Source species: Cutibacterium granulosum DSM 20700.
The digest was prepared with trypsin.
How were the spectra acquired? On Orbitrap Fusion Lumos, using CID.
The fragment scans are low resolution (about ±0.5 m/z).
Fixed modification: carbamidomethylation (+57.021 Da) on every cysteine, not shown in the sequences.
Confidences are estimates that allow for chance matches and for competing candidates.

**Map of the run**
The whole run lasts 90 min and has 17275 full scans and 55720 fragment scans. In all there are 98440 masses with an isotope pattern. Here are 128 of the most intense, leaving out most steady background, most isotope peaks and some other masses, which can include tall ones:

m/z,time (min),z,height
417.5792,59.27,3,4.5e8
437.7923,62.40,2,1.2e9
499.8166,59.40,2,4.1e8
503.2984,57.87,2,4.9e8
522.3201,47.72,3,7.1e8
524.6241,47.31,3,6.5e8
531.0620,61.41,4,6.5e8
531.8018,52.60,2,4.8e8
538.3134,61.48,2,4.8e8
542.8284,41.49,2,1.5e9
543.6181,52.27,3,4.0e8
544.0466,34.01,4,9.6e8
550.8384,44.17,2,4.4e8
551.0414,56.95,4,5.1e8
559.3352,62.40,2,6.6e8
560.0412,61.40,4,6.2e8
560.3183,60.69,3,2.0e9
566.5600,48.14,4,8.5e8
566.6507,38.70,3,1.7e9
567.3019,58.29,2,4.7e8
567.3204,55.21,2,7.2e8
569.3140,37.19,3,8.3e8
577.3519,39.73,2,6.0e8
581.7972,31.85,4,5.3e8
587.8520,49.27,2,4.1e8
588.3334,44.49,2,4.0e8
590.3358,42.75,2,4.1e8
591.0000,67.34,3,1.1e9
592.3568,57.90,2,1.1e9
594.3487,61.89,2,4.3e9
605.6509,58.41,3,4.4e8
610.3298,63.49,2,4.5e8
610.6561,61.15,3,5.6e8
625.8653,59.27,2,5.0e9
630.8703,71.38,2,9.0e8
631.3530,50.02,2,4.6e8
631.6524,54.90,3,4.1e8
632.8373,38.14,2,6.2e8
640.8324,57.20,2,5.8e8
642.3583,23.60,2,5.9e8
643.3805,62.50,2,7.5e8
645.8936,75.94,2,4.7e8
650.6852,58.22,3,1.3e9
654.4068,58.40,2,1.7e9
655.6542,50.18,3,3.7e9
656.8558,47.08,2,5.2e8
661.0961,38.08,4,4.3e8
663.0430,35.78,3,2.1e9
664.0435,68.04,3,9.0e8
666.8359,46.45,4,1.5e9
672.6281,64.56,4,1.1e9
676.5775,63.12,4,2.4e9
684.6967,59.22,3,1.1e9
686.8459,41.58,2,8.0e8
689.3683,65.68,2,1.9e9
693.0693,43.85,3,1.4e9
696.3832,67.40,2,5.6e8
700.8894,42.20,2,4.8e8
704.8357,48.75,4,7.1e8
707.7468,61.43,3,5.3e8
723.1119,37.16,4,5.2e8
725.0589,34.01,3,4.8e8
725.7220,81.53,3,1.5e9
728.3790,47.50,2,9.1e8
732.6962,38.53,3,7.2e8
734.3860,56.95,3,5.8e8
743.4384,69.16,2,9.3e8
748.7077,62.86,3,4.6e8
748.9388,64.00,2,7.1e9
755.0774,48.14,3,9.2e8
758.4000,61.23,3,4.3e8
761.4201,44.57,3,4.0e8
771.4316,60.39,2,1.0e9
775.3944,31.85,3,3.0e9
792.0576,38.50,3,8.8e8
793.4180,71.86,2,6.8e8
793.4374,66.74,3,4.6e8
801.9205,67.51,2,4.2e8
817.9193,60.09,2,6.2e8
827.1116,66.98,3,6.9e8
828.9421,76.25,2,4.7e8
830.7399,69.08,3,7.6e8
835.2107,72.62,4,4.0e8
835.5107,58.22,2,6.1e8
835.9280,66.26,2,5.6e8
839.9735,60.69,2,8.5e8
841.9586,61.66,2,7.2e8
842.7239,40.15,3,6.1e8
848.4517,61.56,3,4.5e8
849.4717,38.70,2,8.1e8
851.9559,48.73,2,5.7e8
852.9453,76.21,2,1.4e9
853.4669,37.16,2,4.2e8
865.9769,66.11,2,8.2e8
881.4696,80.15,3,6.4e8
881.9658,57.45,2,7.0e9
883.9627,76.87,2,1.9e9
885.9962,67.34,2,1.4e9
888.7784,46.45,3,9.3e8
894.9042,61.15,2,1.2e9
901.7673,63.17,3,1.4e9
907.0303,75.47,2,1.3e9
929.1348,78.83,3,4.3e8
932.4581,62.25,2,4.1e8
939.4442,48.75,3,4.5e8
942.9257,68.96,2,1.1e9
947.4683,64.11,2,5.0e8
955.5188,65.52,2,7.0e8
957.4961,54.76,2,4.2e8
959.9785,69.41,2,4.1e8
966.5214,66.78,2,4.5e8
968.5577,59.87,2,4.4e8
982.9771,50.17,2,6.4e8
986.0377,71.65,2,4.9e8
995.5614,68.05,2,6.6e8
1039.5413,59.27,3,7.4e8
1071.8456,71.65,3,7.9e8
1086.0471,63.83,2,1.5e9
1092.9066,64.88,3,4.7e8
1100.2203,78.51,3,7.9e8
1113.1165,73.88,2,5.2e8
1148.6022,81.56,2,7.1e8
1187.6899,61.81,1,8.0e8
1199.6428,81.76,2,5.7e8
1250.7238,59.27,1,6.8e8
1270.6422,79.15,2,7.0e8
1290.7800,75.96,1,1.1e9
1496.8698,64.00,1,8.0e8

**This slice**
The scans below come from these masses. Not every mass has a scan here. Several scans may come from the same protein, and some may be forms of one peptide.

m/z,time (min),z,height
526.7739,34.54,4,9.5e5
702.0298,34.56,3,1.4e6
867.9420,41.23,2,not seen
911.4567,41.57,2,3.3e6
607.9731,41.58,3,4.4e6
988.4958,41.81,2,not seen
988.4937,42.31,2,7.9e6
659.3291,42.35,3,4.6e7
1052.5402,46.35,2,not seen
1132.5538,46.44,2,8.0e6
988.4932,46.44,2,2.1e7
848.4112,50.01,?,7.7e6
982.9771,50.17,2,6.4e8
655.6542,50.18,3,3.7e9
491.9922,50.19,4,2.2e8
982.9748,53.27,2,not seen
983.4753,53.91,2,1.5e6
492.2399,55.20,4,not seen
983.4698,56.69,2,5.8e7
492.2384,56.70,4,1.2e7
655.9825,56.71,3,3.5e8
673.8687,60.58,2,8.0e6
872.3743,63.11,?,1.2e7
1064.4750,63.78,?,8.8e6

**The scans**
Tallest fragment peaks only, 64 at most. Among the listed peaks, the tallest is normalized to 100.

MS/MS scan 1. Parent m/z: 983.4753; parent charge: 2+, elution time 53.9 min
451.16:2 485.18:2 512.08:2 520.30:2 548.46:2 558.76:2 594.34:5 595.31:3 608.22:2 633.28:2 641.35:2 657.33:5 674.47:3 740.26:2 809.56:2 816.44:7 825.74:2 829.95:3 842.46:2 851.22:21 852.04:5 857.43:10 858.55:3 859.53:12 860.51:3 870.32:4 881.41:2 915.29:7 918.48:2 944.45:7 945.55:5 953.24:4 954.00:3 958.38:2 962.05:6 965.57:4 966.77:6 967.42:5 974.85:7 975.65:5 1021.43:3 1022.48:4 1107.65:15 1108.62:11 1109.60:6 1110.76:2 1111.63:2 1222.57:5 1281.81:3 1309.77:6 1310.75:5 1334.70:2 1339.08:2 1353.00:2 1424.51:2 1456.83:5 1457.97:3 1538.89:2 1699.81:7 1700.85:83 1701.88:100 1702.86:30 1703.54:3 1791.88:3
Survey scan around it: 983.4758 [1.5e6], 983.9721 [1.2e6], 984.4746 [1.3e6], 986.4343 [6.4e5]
Peak annotations: 857.43 is y6 | 944.45 is y7 +S | 1107.65 is y8 +Y | 1222.57 is y9 +N(deam) | 1309.77 is y10 +S | 1456.83 is y11 +F | 1700.85 is y13 +PF | 851.22 is y13++ | 915.29 is y14++ +K | 657.33 is b5 | 859.53 is b7 +SN(deam) | 1022.48 is b8 +Y | 1334.70 is b11 +SPQ | 1791.88 is b14 +FYF | 842.46 is b7-NH3 | 858.55 is y6 isotope | 860.51 is b7 isotope | 945.55 is y7 isotope | 1108.62 is y8 isotope | 1310.75 is y10 isotope | 1457.97 is y11 isotope | 1701.88 is y13 isotope
ID: HKPFFSN(deam)YSPQFYFR, 99%
Source protein: Elongation factor Tu (tuf, A0A9X5LVN5)

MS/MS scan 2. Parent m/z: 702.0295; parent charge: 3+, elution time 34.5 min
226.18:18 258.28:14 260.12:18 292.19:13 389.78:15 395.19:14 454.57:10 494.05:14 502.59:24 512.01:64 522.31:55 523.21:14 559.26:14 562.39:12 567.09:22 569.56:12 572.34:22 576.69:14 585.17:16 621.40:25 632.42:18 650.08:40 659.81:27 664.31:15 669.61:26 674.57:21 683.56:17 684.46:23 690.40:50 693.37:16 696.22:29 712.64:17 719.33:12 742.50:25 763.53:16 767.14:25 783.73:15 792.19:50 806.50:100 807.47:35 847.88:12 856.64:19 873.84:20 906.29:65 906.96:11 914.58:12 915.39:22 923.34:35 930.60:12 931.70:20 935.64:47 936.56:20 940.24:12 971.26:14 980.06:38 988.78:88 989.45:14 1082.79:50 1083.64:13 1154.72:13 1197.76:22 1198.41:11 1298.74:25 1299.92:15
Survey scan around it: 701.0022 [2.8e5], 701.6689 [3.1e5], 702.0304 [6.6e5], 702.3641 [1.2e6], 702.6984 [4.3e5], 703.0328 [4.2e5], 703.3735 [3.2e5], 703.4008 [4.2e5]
Peak annotations: 260.12 is y2 +LK | 522.31 is y4 +YV | 621.40 is y5 +V | 935.64 is y8 +EGQ | 1082.79 is y9 +F | 1197.76 is y10 +D | 767.14 is y13++ +PHT | 940.24 is y17++ | 988.78 is y18++ +P | 226.18 is b2 +KP | 572.34 is b6 | 454.57 is b9++ +PHT | 742.50 is b14++ | 792.19 is b15++ +V | 873.84 is b16++ +Y | 923.34 is b17++ +V | 512.01 is b10++ or y13+++ | 650.08 is y11++ or b12++ | 669.61 is b7 or b13-H2O++ | 806.50 is y7 or b8 | 1298.74 is y11 or b12 | 696.22 is p-H2O+++ | 523.21 is y4 isotope | 936.56 is y8 isotope | 1083.64 is y9 isotope
ID: KPGSTTPHTDFEGQVYVLK, 99%
Source protein: Elongation factor Tu (tuf, A0A9X5LVN5)

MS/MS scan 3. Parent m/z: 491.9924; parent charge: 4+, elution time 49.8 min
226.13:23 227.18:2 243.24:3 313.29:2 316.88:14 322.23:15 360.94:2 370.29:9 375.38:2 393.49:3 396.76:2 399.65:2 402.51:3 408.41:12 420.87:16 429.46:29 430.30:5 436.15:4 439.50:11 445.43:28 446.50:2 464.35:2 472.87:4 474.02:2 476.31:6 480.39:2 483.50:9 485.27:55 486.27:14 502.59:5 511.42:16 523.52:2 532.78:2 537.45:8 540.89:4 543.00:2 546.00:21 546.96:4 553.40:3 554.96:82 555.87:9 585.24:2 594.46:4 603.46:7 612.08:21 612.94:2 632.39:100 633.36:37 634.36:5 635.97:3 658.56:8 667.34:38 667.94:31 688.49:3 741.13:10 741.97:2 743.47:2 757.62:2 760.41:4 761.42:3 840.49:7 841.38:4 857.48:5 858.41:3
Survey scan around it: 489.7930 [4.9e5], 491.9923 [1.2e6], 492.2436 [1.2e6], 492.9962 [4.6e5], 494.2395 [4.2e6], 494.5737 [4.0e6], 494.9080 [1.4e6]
Peak annotations: 322.23 is y2 +FR | 485.27 is y3 +Y | 632.39 is y4 +F | 316.88 is y4++ | 760.41 is y5 +Q | 857.48 is y6 +P | 472.87 is y7++ +S | 511.42 is b8++ | 554.96 is b9++ +S | 370.29 is b9+++ | 667.34 is b11++ +PQ | 445.43 is b11+++ | 741.13 is b12++ +F | 420.87 is b7-H2O++ | 429.46 is y6++ or b7++ | 546.00 is b9-H2O++ or y8-NH3++ | 486.27 is y3 isotope | 633.36 is y4 isotope
ID: HKPFFSNYSPQFYFR, 99%
Source protein: Elongation factor Tu (tuf, A0A9X5LVN5)

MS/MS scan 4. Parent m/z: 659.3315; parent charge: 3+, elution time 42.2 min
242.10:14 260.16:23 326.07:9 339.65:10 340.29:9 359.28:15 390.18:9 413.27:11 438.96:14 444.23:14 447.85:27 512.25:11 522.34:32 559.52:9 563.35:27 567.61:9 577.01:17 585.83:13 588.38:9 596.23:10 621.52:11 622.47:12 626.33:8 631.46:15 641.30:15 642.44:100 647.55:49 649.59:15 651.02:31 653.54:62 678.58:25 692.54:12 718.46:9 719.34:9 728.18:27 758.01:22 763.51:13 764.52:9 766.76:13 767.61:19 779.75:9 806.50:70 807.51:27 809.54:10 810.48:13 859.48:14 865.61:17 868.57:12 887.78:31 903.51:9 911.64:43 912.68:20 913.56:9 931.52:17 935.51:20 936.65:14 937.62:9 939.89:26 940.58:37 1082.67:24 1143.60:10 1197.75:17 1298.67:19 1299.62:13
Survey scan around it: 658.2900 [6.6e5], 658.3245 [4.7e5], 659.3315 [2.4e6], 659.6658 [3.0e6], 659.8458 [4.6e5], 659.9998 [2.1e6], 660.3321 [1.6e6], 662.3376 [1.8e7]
Against scan 2, the neutral mass is about 128.09 Da lighter. Recurring here: that scan's y2, y4, y5, y8, y9, y10, y13++ and y17++. Moved by the same mass, divided by the ion's charge: scan 2's b6 to 444.23 (b5 here), b9++ to 390.18 (b8++ here), b14++ to 678.58 (b13++ here), b15++ to 728.18 (b14++ here), b16++ to 809.54 (b15++ here).
Peak annotations: 260.16 is y2 +LK | 359.28 is y3 +V | 522.34 is y4 +Y | 621.52 is y5 +V | 806.50 is y7 +GQ | 935.51 is y8 +E | 1082.67 is y9 +F | 1197.75 is y10 +D | 1298.67 is y11 +T | 718.46 is y12++ +H | 766.76 is y13++ +P | 911.64 is y16++ +STT | 939.89 is y17++ +G | 242.10 is b3 +PGS | 444.23 is b5 +TT | 339.65 is b7++ +PH | 390.18 is b8++ +T | 447.85 is b9++ +D | 585.83 is b11++ +FE | 678.58 is b13++ +GQ | 728.18 is b14++ +V | 809.54 is b15++ +Y | 758.01 is y13-H2O++ | 438.96 is b9-H2O++ | 577.01 is b11-H2O++ | 653.54 is p-H2O+++ | 807.51 is y7 isotope | 936.65 is y8 isotope | 1299.62 is y11 isotope
ID: PGSTTPHTDFEGQVYVLK, 99%
Source protein: Elongation factor Tu (tuf, A0A9X5LVN5)

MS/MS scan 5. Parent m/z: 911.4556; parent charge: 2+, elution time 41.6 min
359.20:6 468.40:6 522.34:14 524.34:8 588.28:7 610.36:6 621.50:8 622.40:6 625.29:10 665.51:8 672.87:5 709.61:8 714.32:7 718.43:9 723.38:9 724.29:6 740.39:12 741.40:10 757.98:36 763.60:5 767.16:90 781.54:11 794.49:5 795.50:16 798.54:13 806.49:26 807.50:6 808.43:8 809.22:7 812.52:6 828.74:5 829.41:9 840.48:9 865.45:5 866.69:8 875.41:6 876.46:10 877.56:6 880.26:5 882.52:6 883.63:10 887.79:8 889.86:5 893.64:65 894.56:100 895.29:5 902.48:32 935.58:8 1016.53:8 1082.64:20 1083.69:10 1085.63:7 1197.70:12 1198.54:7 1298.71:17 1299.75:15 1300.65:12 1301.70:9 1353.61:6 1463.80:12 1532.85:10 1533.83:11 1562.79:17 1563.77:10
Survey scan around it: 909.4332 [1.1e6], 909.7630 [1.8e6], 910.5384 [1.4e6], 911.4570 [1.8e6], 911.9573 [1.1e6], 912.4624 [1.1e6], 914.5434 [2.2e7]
Against scan 4, this peptide measures about 154.08 Da lighter. Shared peaks include that scan's y5, y7, y8, y9, y10, y11, y12++ and y13++.
Peak annotations: 522.34 is y4 | 621.50 is y5 +V | 806.49 is y7 +GQ | 935.58 is y8 +E | 468.40 is y8++ | 1082.64 is y9 +F | 1197.70 is y10 +D | 1298.71 is y11 +T | 718.43 is y12++ +H | 1532.85 is y13 +P | 767.16 is y13++ | 524.34 is b5 | 625.29 is b6 +T | 740.39 is b7 +D | 1016.53 is b9 +FE | 1300.65 is b12 +GQV | 1463.80 is b13 +Y | 1562.79 is b14 +V | 757.98 is y13-H2O++ | 808.43 is y14-H2O++ | 723.38 is b7-NH3 or b13-H2O++ | 902.48 is p-H2O++ | 807.50 is y7 isotope | 1083.69 is y9 isotope | 1198.54 is y10 isotope | 1299.75 is y11 isotope | 1301.70 is b12 isotope | 1533.83 is y13 isotope | 1563.77 is b14 isotope
ID: STTPHTDFEGQVYVLK, 99%
Source protein: Elongation factor Tu (tuf, A0A9X5LVN5)

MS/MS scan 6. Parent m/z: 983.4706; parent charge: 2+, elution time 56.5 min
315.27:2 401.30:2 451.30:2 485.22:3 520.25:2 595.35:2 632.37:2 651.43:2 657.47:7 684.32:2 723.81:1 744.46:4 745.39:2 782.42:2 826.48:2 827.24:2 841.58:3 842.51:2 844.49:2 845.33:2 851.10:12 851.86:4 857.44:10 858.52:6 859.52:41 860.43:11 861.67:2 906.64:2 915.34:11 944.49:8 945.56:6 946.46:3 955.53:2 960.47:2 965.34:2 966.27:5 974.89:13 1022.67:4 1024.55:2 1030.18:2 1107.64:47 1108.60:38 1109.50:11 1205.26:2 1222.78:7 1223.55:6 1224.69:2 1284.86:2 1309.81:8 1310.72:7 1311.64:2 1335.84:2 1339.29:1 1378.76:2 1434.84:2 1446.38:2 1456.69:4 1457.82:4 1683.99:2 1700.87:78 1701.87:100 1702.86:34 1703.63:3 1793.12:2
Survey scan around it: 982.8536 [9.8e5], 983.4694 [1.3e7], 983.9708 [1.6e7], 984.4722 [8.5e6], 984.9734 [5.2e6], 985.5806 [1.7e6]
Same precursor as scan 1, but 3 min later. The peaks in common include that scan's y7, y8, y9, y10, y11, y13, y13++ and y14++.
Peak annotations: 485.22 is y3 +YFR | 632.37 is y4 +F | 857.44 is y6 +PQ | 944.49 is y7 +S | 1107.64 is y8 +Y | 1222.78 is y9 +N(deam) | 1309.81 is y10 +S | 1456.69 is y11 +F | 1700.87 is y13 +PF | 851.10 is y13++ | 915.34 is y14++ +K | 657.47 is b5 | 744.46 is b6 +S | 859.52 is b7 +N(deam) | 1022.67 is b8 +Y | 1683.99 is y13-NH3 | 841.58 is b7-H2O | 974.89 is p-H2O++ | 745.39 is b6 isotope | 858.52 is y6 isotope | 860.43 is b7 isotope | 945.56 is y7 isotope | 1108.60 is y8 isotope | 1310.72 is y10 isotope | 1457.82 is y11 isotope | 1701.87 is y13 isotope
ID: HKPFFSN(deam)YSPQFYFR, 99%
Source protein: Elongation factor Tu (tuf, A0A9X5LVN5)

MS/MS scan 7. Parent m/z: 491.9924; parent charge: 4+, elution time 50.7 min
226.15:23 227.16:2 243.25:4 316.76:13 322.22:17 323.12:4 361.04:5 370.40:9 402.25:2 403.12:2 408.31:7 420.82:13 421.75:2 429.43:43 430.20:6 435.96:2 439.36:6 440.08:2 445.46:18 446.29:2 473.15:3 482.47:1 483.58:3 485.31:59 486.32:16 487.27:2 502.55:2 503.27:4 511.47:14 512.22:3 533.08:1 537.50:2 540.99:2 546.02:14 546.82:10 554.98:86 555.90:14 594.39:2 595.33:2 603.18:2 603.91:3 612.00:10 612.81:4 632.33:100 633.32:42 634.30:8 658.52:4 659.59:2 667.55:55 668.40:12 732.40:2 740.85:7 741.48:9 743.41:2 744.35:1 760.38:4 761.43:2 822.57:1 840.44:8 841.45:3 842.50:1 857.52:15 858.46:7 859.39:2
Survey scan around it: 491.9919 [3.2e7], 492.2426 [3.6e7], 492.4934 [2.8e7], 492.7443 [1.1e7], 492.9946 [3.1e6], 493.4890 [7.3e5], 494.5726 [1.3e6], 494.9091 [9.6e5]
The same precursor as scan 3. Shared peaks include that scan's b11+++, b12++, y2, y3, y4, y4++, y5 and y6.
Peak annotations: 322.22 is y2 +FR | 485.31 is y3 +Y | 243.25 is y3++ | 632.33 is y4 +F | 316.76 is y4++ | 760.38 is y5 +Q | 857.52 is y6 +P | 511.47 is b8++ | 554.98 is b9++ +S | 370.40 is b9+++ | 667.55 is b11++ +PQ | 445.46 is b11+++ | 740.85 is b12++ +F | 743.41 is y5-NH3 | 420.82 is b7-H2O++ | 429.43 is y6++ or b7++ | 546.02 is b9-H2O++ or y8-NH3++ | 840.44 is y6-NH3 or b7-H2O | 486.32 is y3 isotope | 633.32 is y4 isotope | 761.43 is y5 isotope
ID: HKPFFSNYSPQFYFR, 99%
Source protein: Elongation factor Tu (tuf, A0A9X5LVN5)

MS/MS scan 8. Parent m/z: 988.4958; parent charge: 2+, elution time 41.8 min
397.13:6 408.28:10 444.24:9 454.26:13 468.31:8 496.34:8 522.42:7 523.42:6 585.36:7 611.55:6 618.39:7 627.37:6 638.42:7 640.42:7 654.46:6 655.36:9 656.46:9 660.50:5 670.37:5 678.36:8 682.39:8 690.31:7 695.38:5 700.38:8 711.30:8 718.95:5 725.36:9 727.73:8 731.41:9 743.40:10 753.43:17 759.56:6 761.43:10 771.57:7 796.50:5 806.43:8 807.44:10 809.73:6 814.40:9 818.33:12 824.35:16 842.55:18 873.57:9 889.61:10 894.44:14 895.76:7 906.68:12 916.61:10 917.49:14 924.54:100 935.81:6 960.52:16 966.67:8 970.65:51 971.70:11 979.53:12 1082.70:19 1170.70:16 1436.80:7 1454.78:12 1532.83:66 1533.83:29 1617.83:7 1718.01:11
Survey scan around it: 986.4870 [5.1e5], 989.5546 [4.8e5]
Same neutral mass as scan 4, in a different charge state and at about the same time. Shared peaks include that scan's b5, y4, y7, y8 and y9.
Peak annotations: 522.42 is y4 | 806.43 is y7 +GQV | 935.81 is y8 +E | 1082.70 is y9 +F | 1532.83 is y13 | 444.24 is b5 | 678.36 is b7 +PH | 894.44 is b9 +TD | 1170.70 is b11 +FE | 1454.78 is b14 +GQV | 1617.83 is b15 +Y | 1718.01 is y15-NH3 | 660.50 is b7-H2O | 761.43 is b8-H2O | 1436.80 is b14-H2O | 979.53 is p-H2O++ | 1533.83 is y13 isotope
ID: PGSTTPHTDFEGQVYVLK, 90%
Source protein: Elongation factor Tu (tuf, A0A9X5LVN5)

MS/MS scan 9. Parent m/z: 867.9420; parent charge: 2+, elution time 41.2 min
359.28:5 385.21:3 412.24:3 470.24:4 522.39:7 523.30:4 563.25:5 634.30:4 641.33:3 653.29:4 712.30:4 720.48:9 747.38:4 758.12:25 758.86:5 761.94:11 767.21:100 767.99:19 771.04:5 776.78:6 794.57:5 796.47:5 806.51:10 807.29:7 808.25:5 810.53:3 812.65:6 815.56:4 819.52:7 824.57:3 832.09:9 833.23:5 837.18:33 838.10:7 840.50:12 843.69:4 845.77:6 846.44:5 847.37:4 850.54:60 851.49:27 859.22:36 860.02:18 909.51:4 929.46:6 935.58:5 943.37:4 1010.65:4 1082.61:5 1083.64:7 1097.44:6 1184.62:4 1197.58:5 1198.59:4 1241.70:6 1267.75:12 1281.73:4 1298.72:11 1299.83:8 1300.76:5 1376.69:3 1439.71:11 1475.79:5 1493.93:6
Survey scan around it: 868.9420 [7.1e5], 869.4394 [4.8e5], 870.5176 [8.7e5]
Against scan 5, this peptide measures about 87.03 Da lighter. The peaks in common include scan 5's y4, y7, y8, y9, y10, y11 and y13++. Shifted by that mass: scan 5's b7 to 653.29 (b6 here), b9 to 929.46 (b8 here), b13 to 1376.69 (b12 here), b14 to 1475.79 (b13 here).
Peak annotations: 359.28 is y3 +VLK | 522.39 is y4 +Y | 806.51 is y7 +GQV | 935.58 is y8 +E | 1082.61 is y9 +F | 1197.58 is y10 +D | 1298.72 is y11 +T | 767.21 is y13++ +PH | 653.29 is b6 | 929.46 is b8 +FE | 1376.69 is b12 | 1475.79 is b13 +V | 1281.73 is y11-NH3 | 758.12 is y13-H2O++ | 1097.44 is b10-NH3 | 859.22 is p-H2O++ | 1198.59 is y10 isotope | 1299.83 is y11 isotope
ID: TTPHTDFEGQVYVLK, 99%
Source protein: Elongation factor Tu (tuf, A0A9X5LVN5)

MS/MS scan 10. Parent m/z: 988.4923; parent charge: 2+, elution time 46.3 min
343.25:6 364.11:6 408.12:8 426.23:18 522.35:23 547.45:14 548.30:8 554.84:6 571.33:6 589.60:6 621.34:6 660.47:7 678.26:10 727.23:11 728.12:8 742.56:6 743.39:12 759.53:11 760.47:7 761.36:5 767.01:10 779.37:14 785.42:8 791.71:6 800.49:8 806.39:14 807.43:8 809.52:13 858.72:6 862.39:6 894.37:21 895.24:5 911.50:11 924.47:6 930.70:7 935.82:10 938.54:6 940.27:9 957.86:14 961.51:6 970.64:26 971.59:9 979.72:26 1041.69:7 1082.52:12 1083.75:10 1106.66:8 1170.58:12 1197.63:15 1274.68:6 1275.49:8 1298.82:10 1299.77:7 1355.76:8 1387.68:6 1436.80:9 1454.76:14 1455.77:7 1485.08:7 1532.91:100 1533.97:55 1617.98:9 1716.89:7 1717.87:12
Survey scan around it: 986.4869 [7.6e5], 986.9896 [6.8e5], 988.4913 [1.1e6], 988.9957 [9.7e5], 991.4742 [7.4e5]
The same neutral mass as scan 4, in a different charge state, but 4 min later. The peaks in common include scan 4's y7, y8, y9, y10, y11, y13++, y16++ and y17++.
Peak annotations: 522.35 is y4 | 621.34 is y5 +V | 806.39 is y7 +GQ | 935.82 is y8 +E | 1082.52 is y9 +F | 1197.63 is y10 +D | 1298.82 is y11 +T | 1532.91 is y13 +PH | 767.01 is y13++ | 911.50 is y16++ +STT | 940.27 is y17++ +G | 343.25 is b4 | 678.26 is b7 +TPH | 779.37 is b8 +T | 894.37 is b9 +D | 1041.69 is b10 +F | 1170.58 is b11 +E | 1355.76 is b13 +GQ | 1454.76 is b14 +V | 809.52 is b15++ +Y | 1717.87 is y15-NH3 | 426.23 is b5-H2O | 660.47 is b7-H2O | 1436.80 is b14-H2O | 979.72 is p-H2O++ | 807.43 is y7 isotope | 895.24 is b9 isotope | 1299.77 is y11 isotope | 1455.77 is b14 isotope | 1533.97 is y13 isotope
ID: PGSTTPHTDFEGQVYVLK, 99%
Source protein: Elongation factor Tu (tuf, A0A9X5LVN5)

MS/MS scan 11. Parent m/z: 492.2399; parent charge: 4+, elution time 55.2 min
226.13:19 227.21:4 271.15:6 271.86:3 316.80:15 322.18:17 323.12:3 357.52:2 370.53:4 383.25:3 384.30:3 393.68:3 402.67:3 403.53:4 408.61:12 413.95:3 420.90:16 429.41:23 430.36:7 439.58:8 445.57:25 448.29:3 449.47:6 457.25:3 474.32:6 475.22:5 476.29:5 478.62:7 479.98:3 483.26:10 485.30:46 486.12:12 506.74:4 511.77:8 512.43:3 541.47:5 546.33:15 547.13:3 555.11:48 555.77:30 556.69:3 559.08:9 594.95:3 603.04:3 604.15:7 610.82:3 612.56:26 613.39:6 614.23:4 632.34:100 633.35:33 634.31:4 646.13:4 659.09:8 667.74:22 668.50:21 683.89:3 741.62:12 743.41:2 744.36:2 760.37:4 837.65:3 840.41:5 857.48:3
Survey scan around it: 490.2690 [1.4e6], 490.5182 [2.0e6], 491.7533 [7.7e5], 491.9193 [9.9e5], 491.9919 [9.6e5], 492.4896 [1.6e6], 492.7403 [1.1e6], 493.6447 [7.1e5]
The same neutral mass as scan 6, in a different charge state. The peaks in common include scan 6's y3, y4 and y6.
Peak annotations: 322.18 is y2 +FR | 485.30 is y3 +Y | 632.34 is y4 +F | 316.80 is y4++ | 760.37 is y5 +Q | 857.48 is y6 +P | 429.41 is y6++ | 511.77 is b8++ | 555.11 is b9++ +S | 667.74 is b11++ +PQ | 445.57 is b11+++ | 741.62 is b12++ +F | 546.33 is b9-H2O++ | 486.12 is y3 isotope | 633.35 is y4 isotope
ID: HKPFFSN(deam)YSPQFYFR, 95%
Source protein: Elongation factor Tu (tuf, A0A9X5LVN5)

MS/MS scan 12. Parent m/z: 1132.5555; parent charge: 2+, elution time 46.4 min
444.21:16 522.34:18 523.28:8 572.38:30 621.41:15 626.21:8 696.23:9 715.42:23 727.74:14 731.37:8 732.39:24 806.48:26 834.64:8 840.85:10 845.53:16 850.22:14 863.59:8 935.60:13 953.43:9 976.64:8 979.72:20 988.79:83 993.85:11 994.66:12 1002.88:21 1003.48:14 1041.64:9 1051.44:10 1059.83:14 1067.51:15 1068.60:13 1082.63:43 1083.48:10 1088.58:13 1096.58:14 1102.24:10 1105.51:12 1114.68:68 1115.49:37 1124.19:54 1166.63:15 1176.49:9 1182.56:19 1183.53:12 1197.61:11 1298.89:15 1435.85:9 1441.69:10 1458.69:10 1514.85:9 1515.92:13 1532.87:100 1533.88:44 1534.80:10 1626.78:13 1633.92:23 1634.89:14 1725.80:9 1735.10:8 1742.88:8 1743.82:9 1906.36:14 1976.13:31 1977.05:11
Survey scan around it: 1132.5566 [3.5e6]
Relative to scan 2, this peptide measures about 160.03 Da heavier. Recurring here: scan 2's y4, y5, y8, y9, y10 and y18++. Shifted by that mass, divided by the ion's charge: scan 2's b6 to 732.39 (b7 here), b16++ to 953.43 (b17++ here).
Peak annotations: 522.34 is y4 | 621.41 is y5 +V | 806.48 is y7 +GQ | 935.60 is y8 +E | 1082.63 is y9 +F | 1197.61 is y10 +D | 1435.85 is y12 +HT | 1532.87 is y13 +P | 1633.92 is y14 +T | 1976.13 is y18 | 988.79 is y18++ | 732.39 is b7 | 1067.51 is b10 +PHT | 1182.56 is b11 +D | 1458.69 is b13 +FE | 1742.88 is b16 +GQV | 953.43 is b17++ +Y | 731.37 is y6-H2O | 1514.85 is y13-H2O | 979.72 is y18-H2O++ | 715.42 is b7-NH3 | 1441.69 is b13-NH3 | 1626.78 is b15-NH3 | 1725.80 is b16-NH3 | 523.28 is y4 isotope | 1083.48 is y9 isotope | 1183.53 is b11 isotope | 1533.88 is y13 isotope | 1634.89 is y14 isotope | 1743.82 is b16 isotope | 1977.05 is y18 isotope
ID: CKPGSTTPHTDFEGQVYVLK, 99%
Source protein: Elongation factor Tu (tuf, A0A9X5LVN5)

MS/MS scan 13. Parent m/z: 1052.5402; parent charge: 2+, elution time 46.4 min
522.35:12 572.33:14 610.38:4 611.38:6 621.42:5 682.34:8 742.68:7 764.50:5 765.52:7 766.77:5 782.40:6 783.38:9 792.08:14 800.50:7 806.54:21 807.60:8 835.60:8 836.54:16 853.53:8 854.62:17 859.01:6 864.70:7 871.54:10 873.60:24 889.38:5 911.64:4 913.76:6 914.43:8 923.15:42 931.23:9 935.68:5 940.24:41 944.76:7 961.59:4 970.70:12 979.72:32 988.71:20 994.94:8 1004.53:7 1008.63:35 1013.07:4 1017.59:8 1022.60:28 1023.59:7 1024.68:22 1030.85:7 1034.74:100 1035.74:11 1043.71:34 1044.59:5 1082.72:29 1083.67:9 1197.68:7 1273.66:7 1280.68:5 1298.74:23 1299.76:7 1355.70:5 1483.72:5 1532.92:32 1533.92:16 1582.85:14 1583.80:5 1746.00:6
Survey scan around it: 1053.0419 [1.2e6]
Same neutral mass as scan 2, at another charge, but 12 min later. Recurring here: that scan's b17++, y4, y5, y8, y9, y10, y17++ and y18++.
Peak annotations: 522.35 is y4 | 621.42 is y5 +V | 935.68 is y8 +EGQ | 1082.72 is y9 +F | 1197.68 is y10 +D | 1532.92 is y13 +PHT | 911.64 is y16++ +STT | 940.24 is y17++ +G | 988.71 is y18++ +P | 572.33 is b6 | 1022.60 is b10 | 1355.70 is b13 +FEG | 1483.72 is b14 +Q | 1582.85 is b15 +V | 792.08 is b15++ | 1746.00 is b16 +Y | 873.60 is b16++ | 923.15 is b17++ +V | 859.01 is y15-H2O++ | 931.23 is y17-H2O++ | 1004.53 is b10-H2O | 806.54 is b8 or y7 | 979.72 is b18++ or y18-H2O++ | 1298.74 is y11 or b12 | 1043.71 is p-H2O++ | 1023.59 is b10 isotope | 1083.67 is y9 isotope | 1533.92 is y13 isotope | 1583.80 is b15 isotope
ID: KPGSTTPHTDFEGQVYVLK, 99%
Source protein: Elongation factor Tu (tuf, A0A9X5LVN5)

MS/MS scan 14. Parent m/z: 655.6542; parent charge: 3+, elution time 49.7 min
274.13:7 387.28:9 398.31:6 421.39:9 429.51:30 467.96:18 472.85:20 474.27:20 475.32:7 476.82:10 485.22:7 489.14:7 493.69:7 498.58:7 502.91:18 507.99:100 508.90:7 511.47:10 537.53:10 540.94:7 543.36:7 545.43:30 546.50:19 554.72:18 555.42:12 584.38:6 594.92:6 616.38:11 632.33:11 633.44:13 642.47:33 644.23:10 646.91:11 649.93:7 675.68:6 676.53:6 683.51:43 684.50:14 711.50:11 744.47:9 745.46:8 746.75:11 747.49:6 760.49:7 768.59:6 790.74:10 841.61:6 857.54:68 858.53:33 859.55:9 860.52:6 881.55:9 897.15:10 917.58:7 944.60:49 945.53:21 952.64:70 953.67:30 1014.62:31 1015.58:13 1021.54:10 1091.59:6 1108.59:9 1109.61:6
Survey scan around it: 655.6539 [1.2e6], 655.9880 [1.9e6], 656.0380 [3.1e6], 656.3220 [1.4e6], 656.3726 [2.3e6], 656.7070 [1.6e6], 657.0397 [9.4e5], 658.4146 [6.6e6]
Same neutral mass as scan 3, in a different charge state and at about the same time. Shared peaks include scan 3's b8++, y3, y4, y5, y6 and y7++.
Peak annotations: 485.22 is y3 +YFR | 632.33 is y4 +F | 760.49 is y5 +Q | 857.54 is y6 +P | 944.60 is y7 +S | 472.85 is y7++ | 744.47 is b6 | 1021.54 is b8 +NY | 511.47 is b8++ | 1108.59 is b9 +S | 1091.59 is b9-NH3 | 429.51 is y6++ or b7++ | 554.72 is y8++ or b9++ | 649.93 is p-H2O+++ | 945.53 is y7 isotope | 1109.61 is b9 isotope
ID: HKPFFSNYSPQFYFR, 99%
Source protein: Elongation factor Tu (tuf, A0A9X5LVN5)

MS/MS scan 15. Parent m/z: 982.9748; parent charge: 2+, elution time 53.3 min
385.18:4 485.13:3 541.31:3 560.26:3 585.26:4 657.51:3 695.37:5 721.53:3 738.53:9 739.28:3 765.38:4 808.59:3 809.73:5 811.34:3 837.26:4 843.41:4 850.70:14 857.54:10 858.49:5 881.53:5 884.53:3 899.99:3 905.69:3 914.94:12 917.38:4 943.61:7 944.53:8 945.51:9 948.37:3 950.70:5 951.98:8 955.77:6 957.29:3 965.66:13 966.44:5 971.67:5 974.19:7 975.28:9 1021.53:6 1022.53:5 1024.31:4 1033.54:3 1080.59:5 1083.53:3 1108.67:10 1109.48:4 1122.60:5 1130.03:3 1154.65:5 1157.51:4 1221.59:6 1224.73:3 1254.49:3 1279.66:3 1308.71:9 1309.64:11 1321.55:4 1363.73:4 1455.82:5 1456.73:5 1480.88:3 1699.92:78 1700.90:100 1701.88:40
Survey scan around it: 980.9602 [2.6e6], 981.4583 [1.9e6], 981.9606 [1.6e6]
The same neutral mass as scan 14, at another charge, but 4 min later. Recurring here: scan 14's b8, b9, y6 and y7.
Peak annotations: 857.54 is y6 | 944.53 is y7 +S | 1221.59 is y9 +NY | 1308.71 is y10 +S | 1455.82 is y11 +F | 1699.92 is y13 +PF | 850.70 is y13++ | 914.94 is y14++ +K | 657.51 is b5 | 858.49 is b7 +SN | 1021.53 is b8 +Y | 1108.67 is b9 +S | 1480.88 is b12 +PQF | 1080.59 is a9 | 974.19 is p-H2O++ | 1022.53 is b8 isotope | 1109.48 is b9 isotope | 1456.73 is y11 isotope | 1700.90 is y13 isotope
ID: HKPFFSNYSPQFYFR, 99%
Source protein: Elongation factor Tu (tuf, A0A9X5LVN5)

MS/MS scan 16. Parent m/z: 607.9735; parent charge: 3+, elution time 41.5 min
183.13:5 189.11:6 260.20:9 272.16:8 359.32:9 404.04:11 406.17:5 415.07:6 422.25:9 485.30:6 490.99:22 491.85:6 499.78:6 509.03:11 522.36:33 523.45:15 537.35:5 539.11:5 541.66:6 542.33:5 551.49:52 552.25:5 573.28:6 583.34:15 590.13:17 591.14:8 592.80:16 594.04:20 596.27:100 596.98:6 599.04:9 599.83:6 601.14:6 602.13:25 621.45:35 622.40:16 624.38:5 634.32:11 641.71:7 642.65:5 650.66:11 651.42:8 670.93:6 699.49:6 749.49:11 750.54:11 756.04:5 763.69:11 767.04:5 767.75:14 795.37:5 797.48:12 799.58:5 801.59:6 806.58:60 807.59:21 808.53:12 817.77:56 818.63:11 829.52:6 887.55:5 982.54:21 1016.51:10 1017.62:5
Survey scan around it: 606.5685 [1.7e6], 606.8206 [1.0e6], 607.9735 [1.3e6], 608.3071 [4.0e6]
Same neutral mass as scan 5, at another charge and at about the same time. The peaks in common include scan 5's b9, y4, y5, y7 and y13++.
Peak annotations: 260.20 is y2 +LK | 359.32 is y3 +V | 522.36 is y4 +Y | 621.45 is y5 +V | 749.49 is y6 +Q | 806.58 is y7 +G | 404.04 is y7++ | 767.04 is y13++ | 817.77 is y14++ +T | 189.11 is b2 +ST | 887.55 is b8 | 1016.51 is b9 +E | 509.03 is b9++ | 537.35 is b10++ +G | 272.16 is b3-H2O | 602.13 is p-H2O+++ | 523.45 is y4 isotope | 622.40 is y5 isotope | 807.59 is y7 isotope | 1017.62 is b9 isotope
ID: STTPHTDFEGQVYVLK, 99%
Source protein: Elongation factor Tu (tuf, A0A9X5LVN5)

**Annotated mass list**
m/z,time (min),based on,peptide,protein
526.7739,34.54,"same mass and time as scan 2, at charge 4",KPGSTTPHTDFEGQVYVLK,tuf
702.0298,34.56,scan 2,KPGSTTPHTDFEGQVYVLK,tuf
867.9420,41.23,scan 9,TTPHTDFEGQVYVLK,tuf
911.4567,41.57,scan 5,STTPHTDFEGQVYVLK,tuf
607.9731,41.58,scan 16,STTPHTDFEGQVYVLK,tuf
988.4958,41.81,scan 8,PGSTTPHTDFEGQVYVLK,tuf
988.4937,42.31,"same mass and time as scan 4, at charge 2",PGSTTPHTDFEGQVYVLK,tuf
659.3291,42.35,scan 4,PGSTTPHTDFEGQVYVLK,tuf
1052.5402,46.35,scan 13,KPGSTTPHTDFEGQVYVLK,tuf
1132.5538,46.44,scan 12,CKPGSTTPHTDFEGQVYVLK,tuf
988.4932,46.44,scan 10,PGSTTPHTDFEGQVYVLK,tuf
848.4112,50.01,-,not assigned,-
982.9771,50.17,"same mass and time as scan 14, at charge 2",HKPFFSNYSPQFYFR,tuf
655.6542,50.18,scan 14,HKPFFSNYSPQFYFR,tuf
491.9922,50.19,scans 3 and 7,HKPFFSNYSPQFYFR,tuf
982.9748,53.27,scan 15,HKPFFSNYSPQFYFR,tuf
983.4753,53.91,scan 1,HKPFFSN(deam)YSPQFYFR,tuf
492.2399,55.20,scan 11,HKPFFSN(deam)YSPQFYFR,tuf
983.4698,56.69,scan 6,HKPFFSN(deam)YSPQFYFR,tuf
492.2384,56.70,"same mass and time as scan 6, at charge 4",HKPFFSN(deam)YSPQFYFR,tuf
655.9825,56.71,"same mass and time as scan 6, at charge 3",HKPFFSN(deam)YSPQFYFR,tuf
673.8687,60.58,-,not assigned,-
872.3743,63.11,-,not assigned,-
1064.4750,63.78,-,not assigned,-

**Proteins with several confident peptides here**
- Scans 1, 2, 3, 4, 5, 6, 7, 8, 9, 10, 11, 12, 13, 14, 15 and 16: 6 peptides of Elongation factor Tu (tuf, A0A9X5LVN5). These scans cover residues 297-316 and 323-337 of its 397 residues.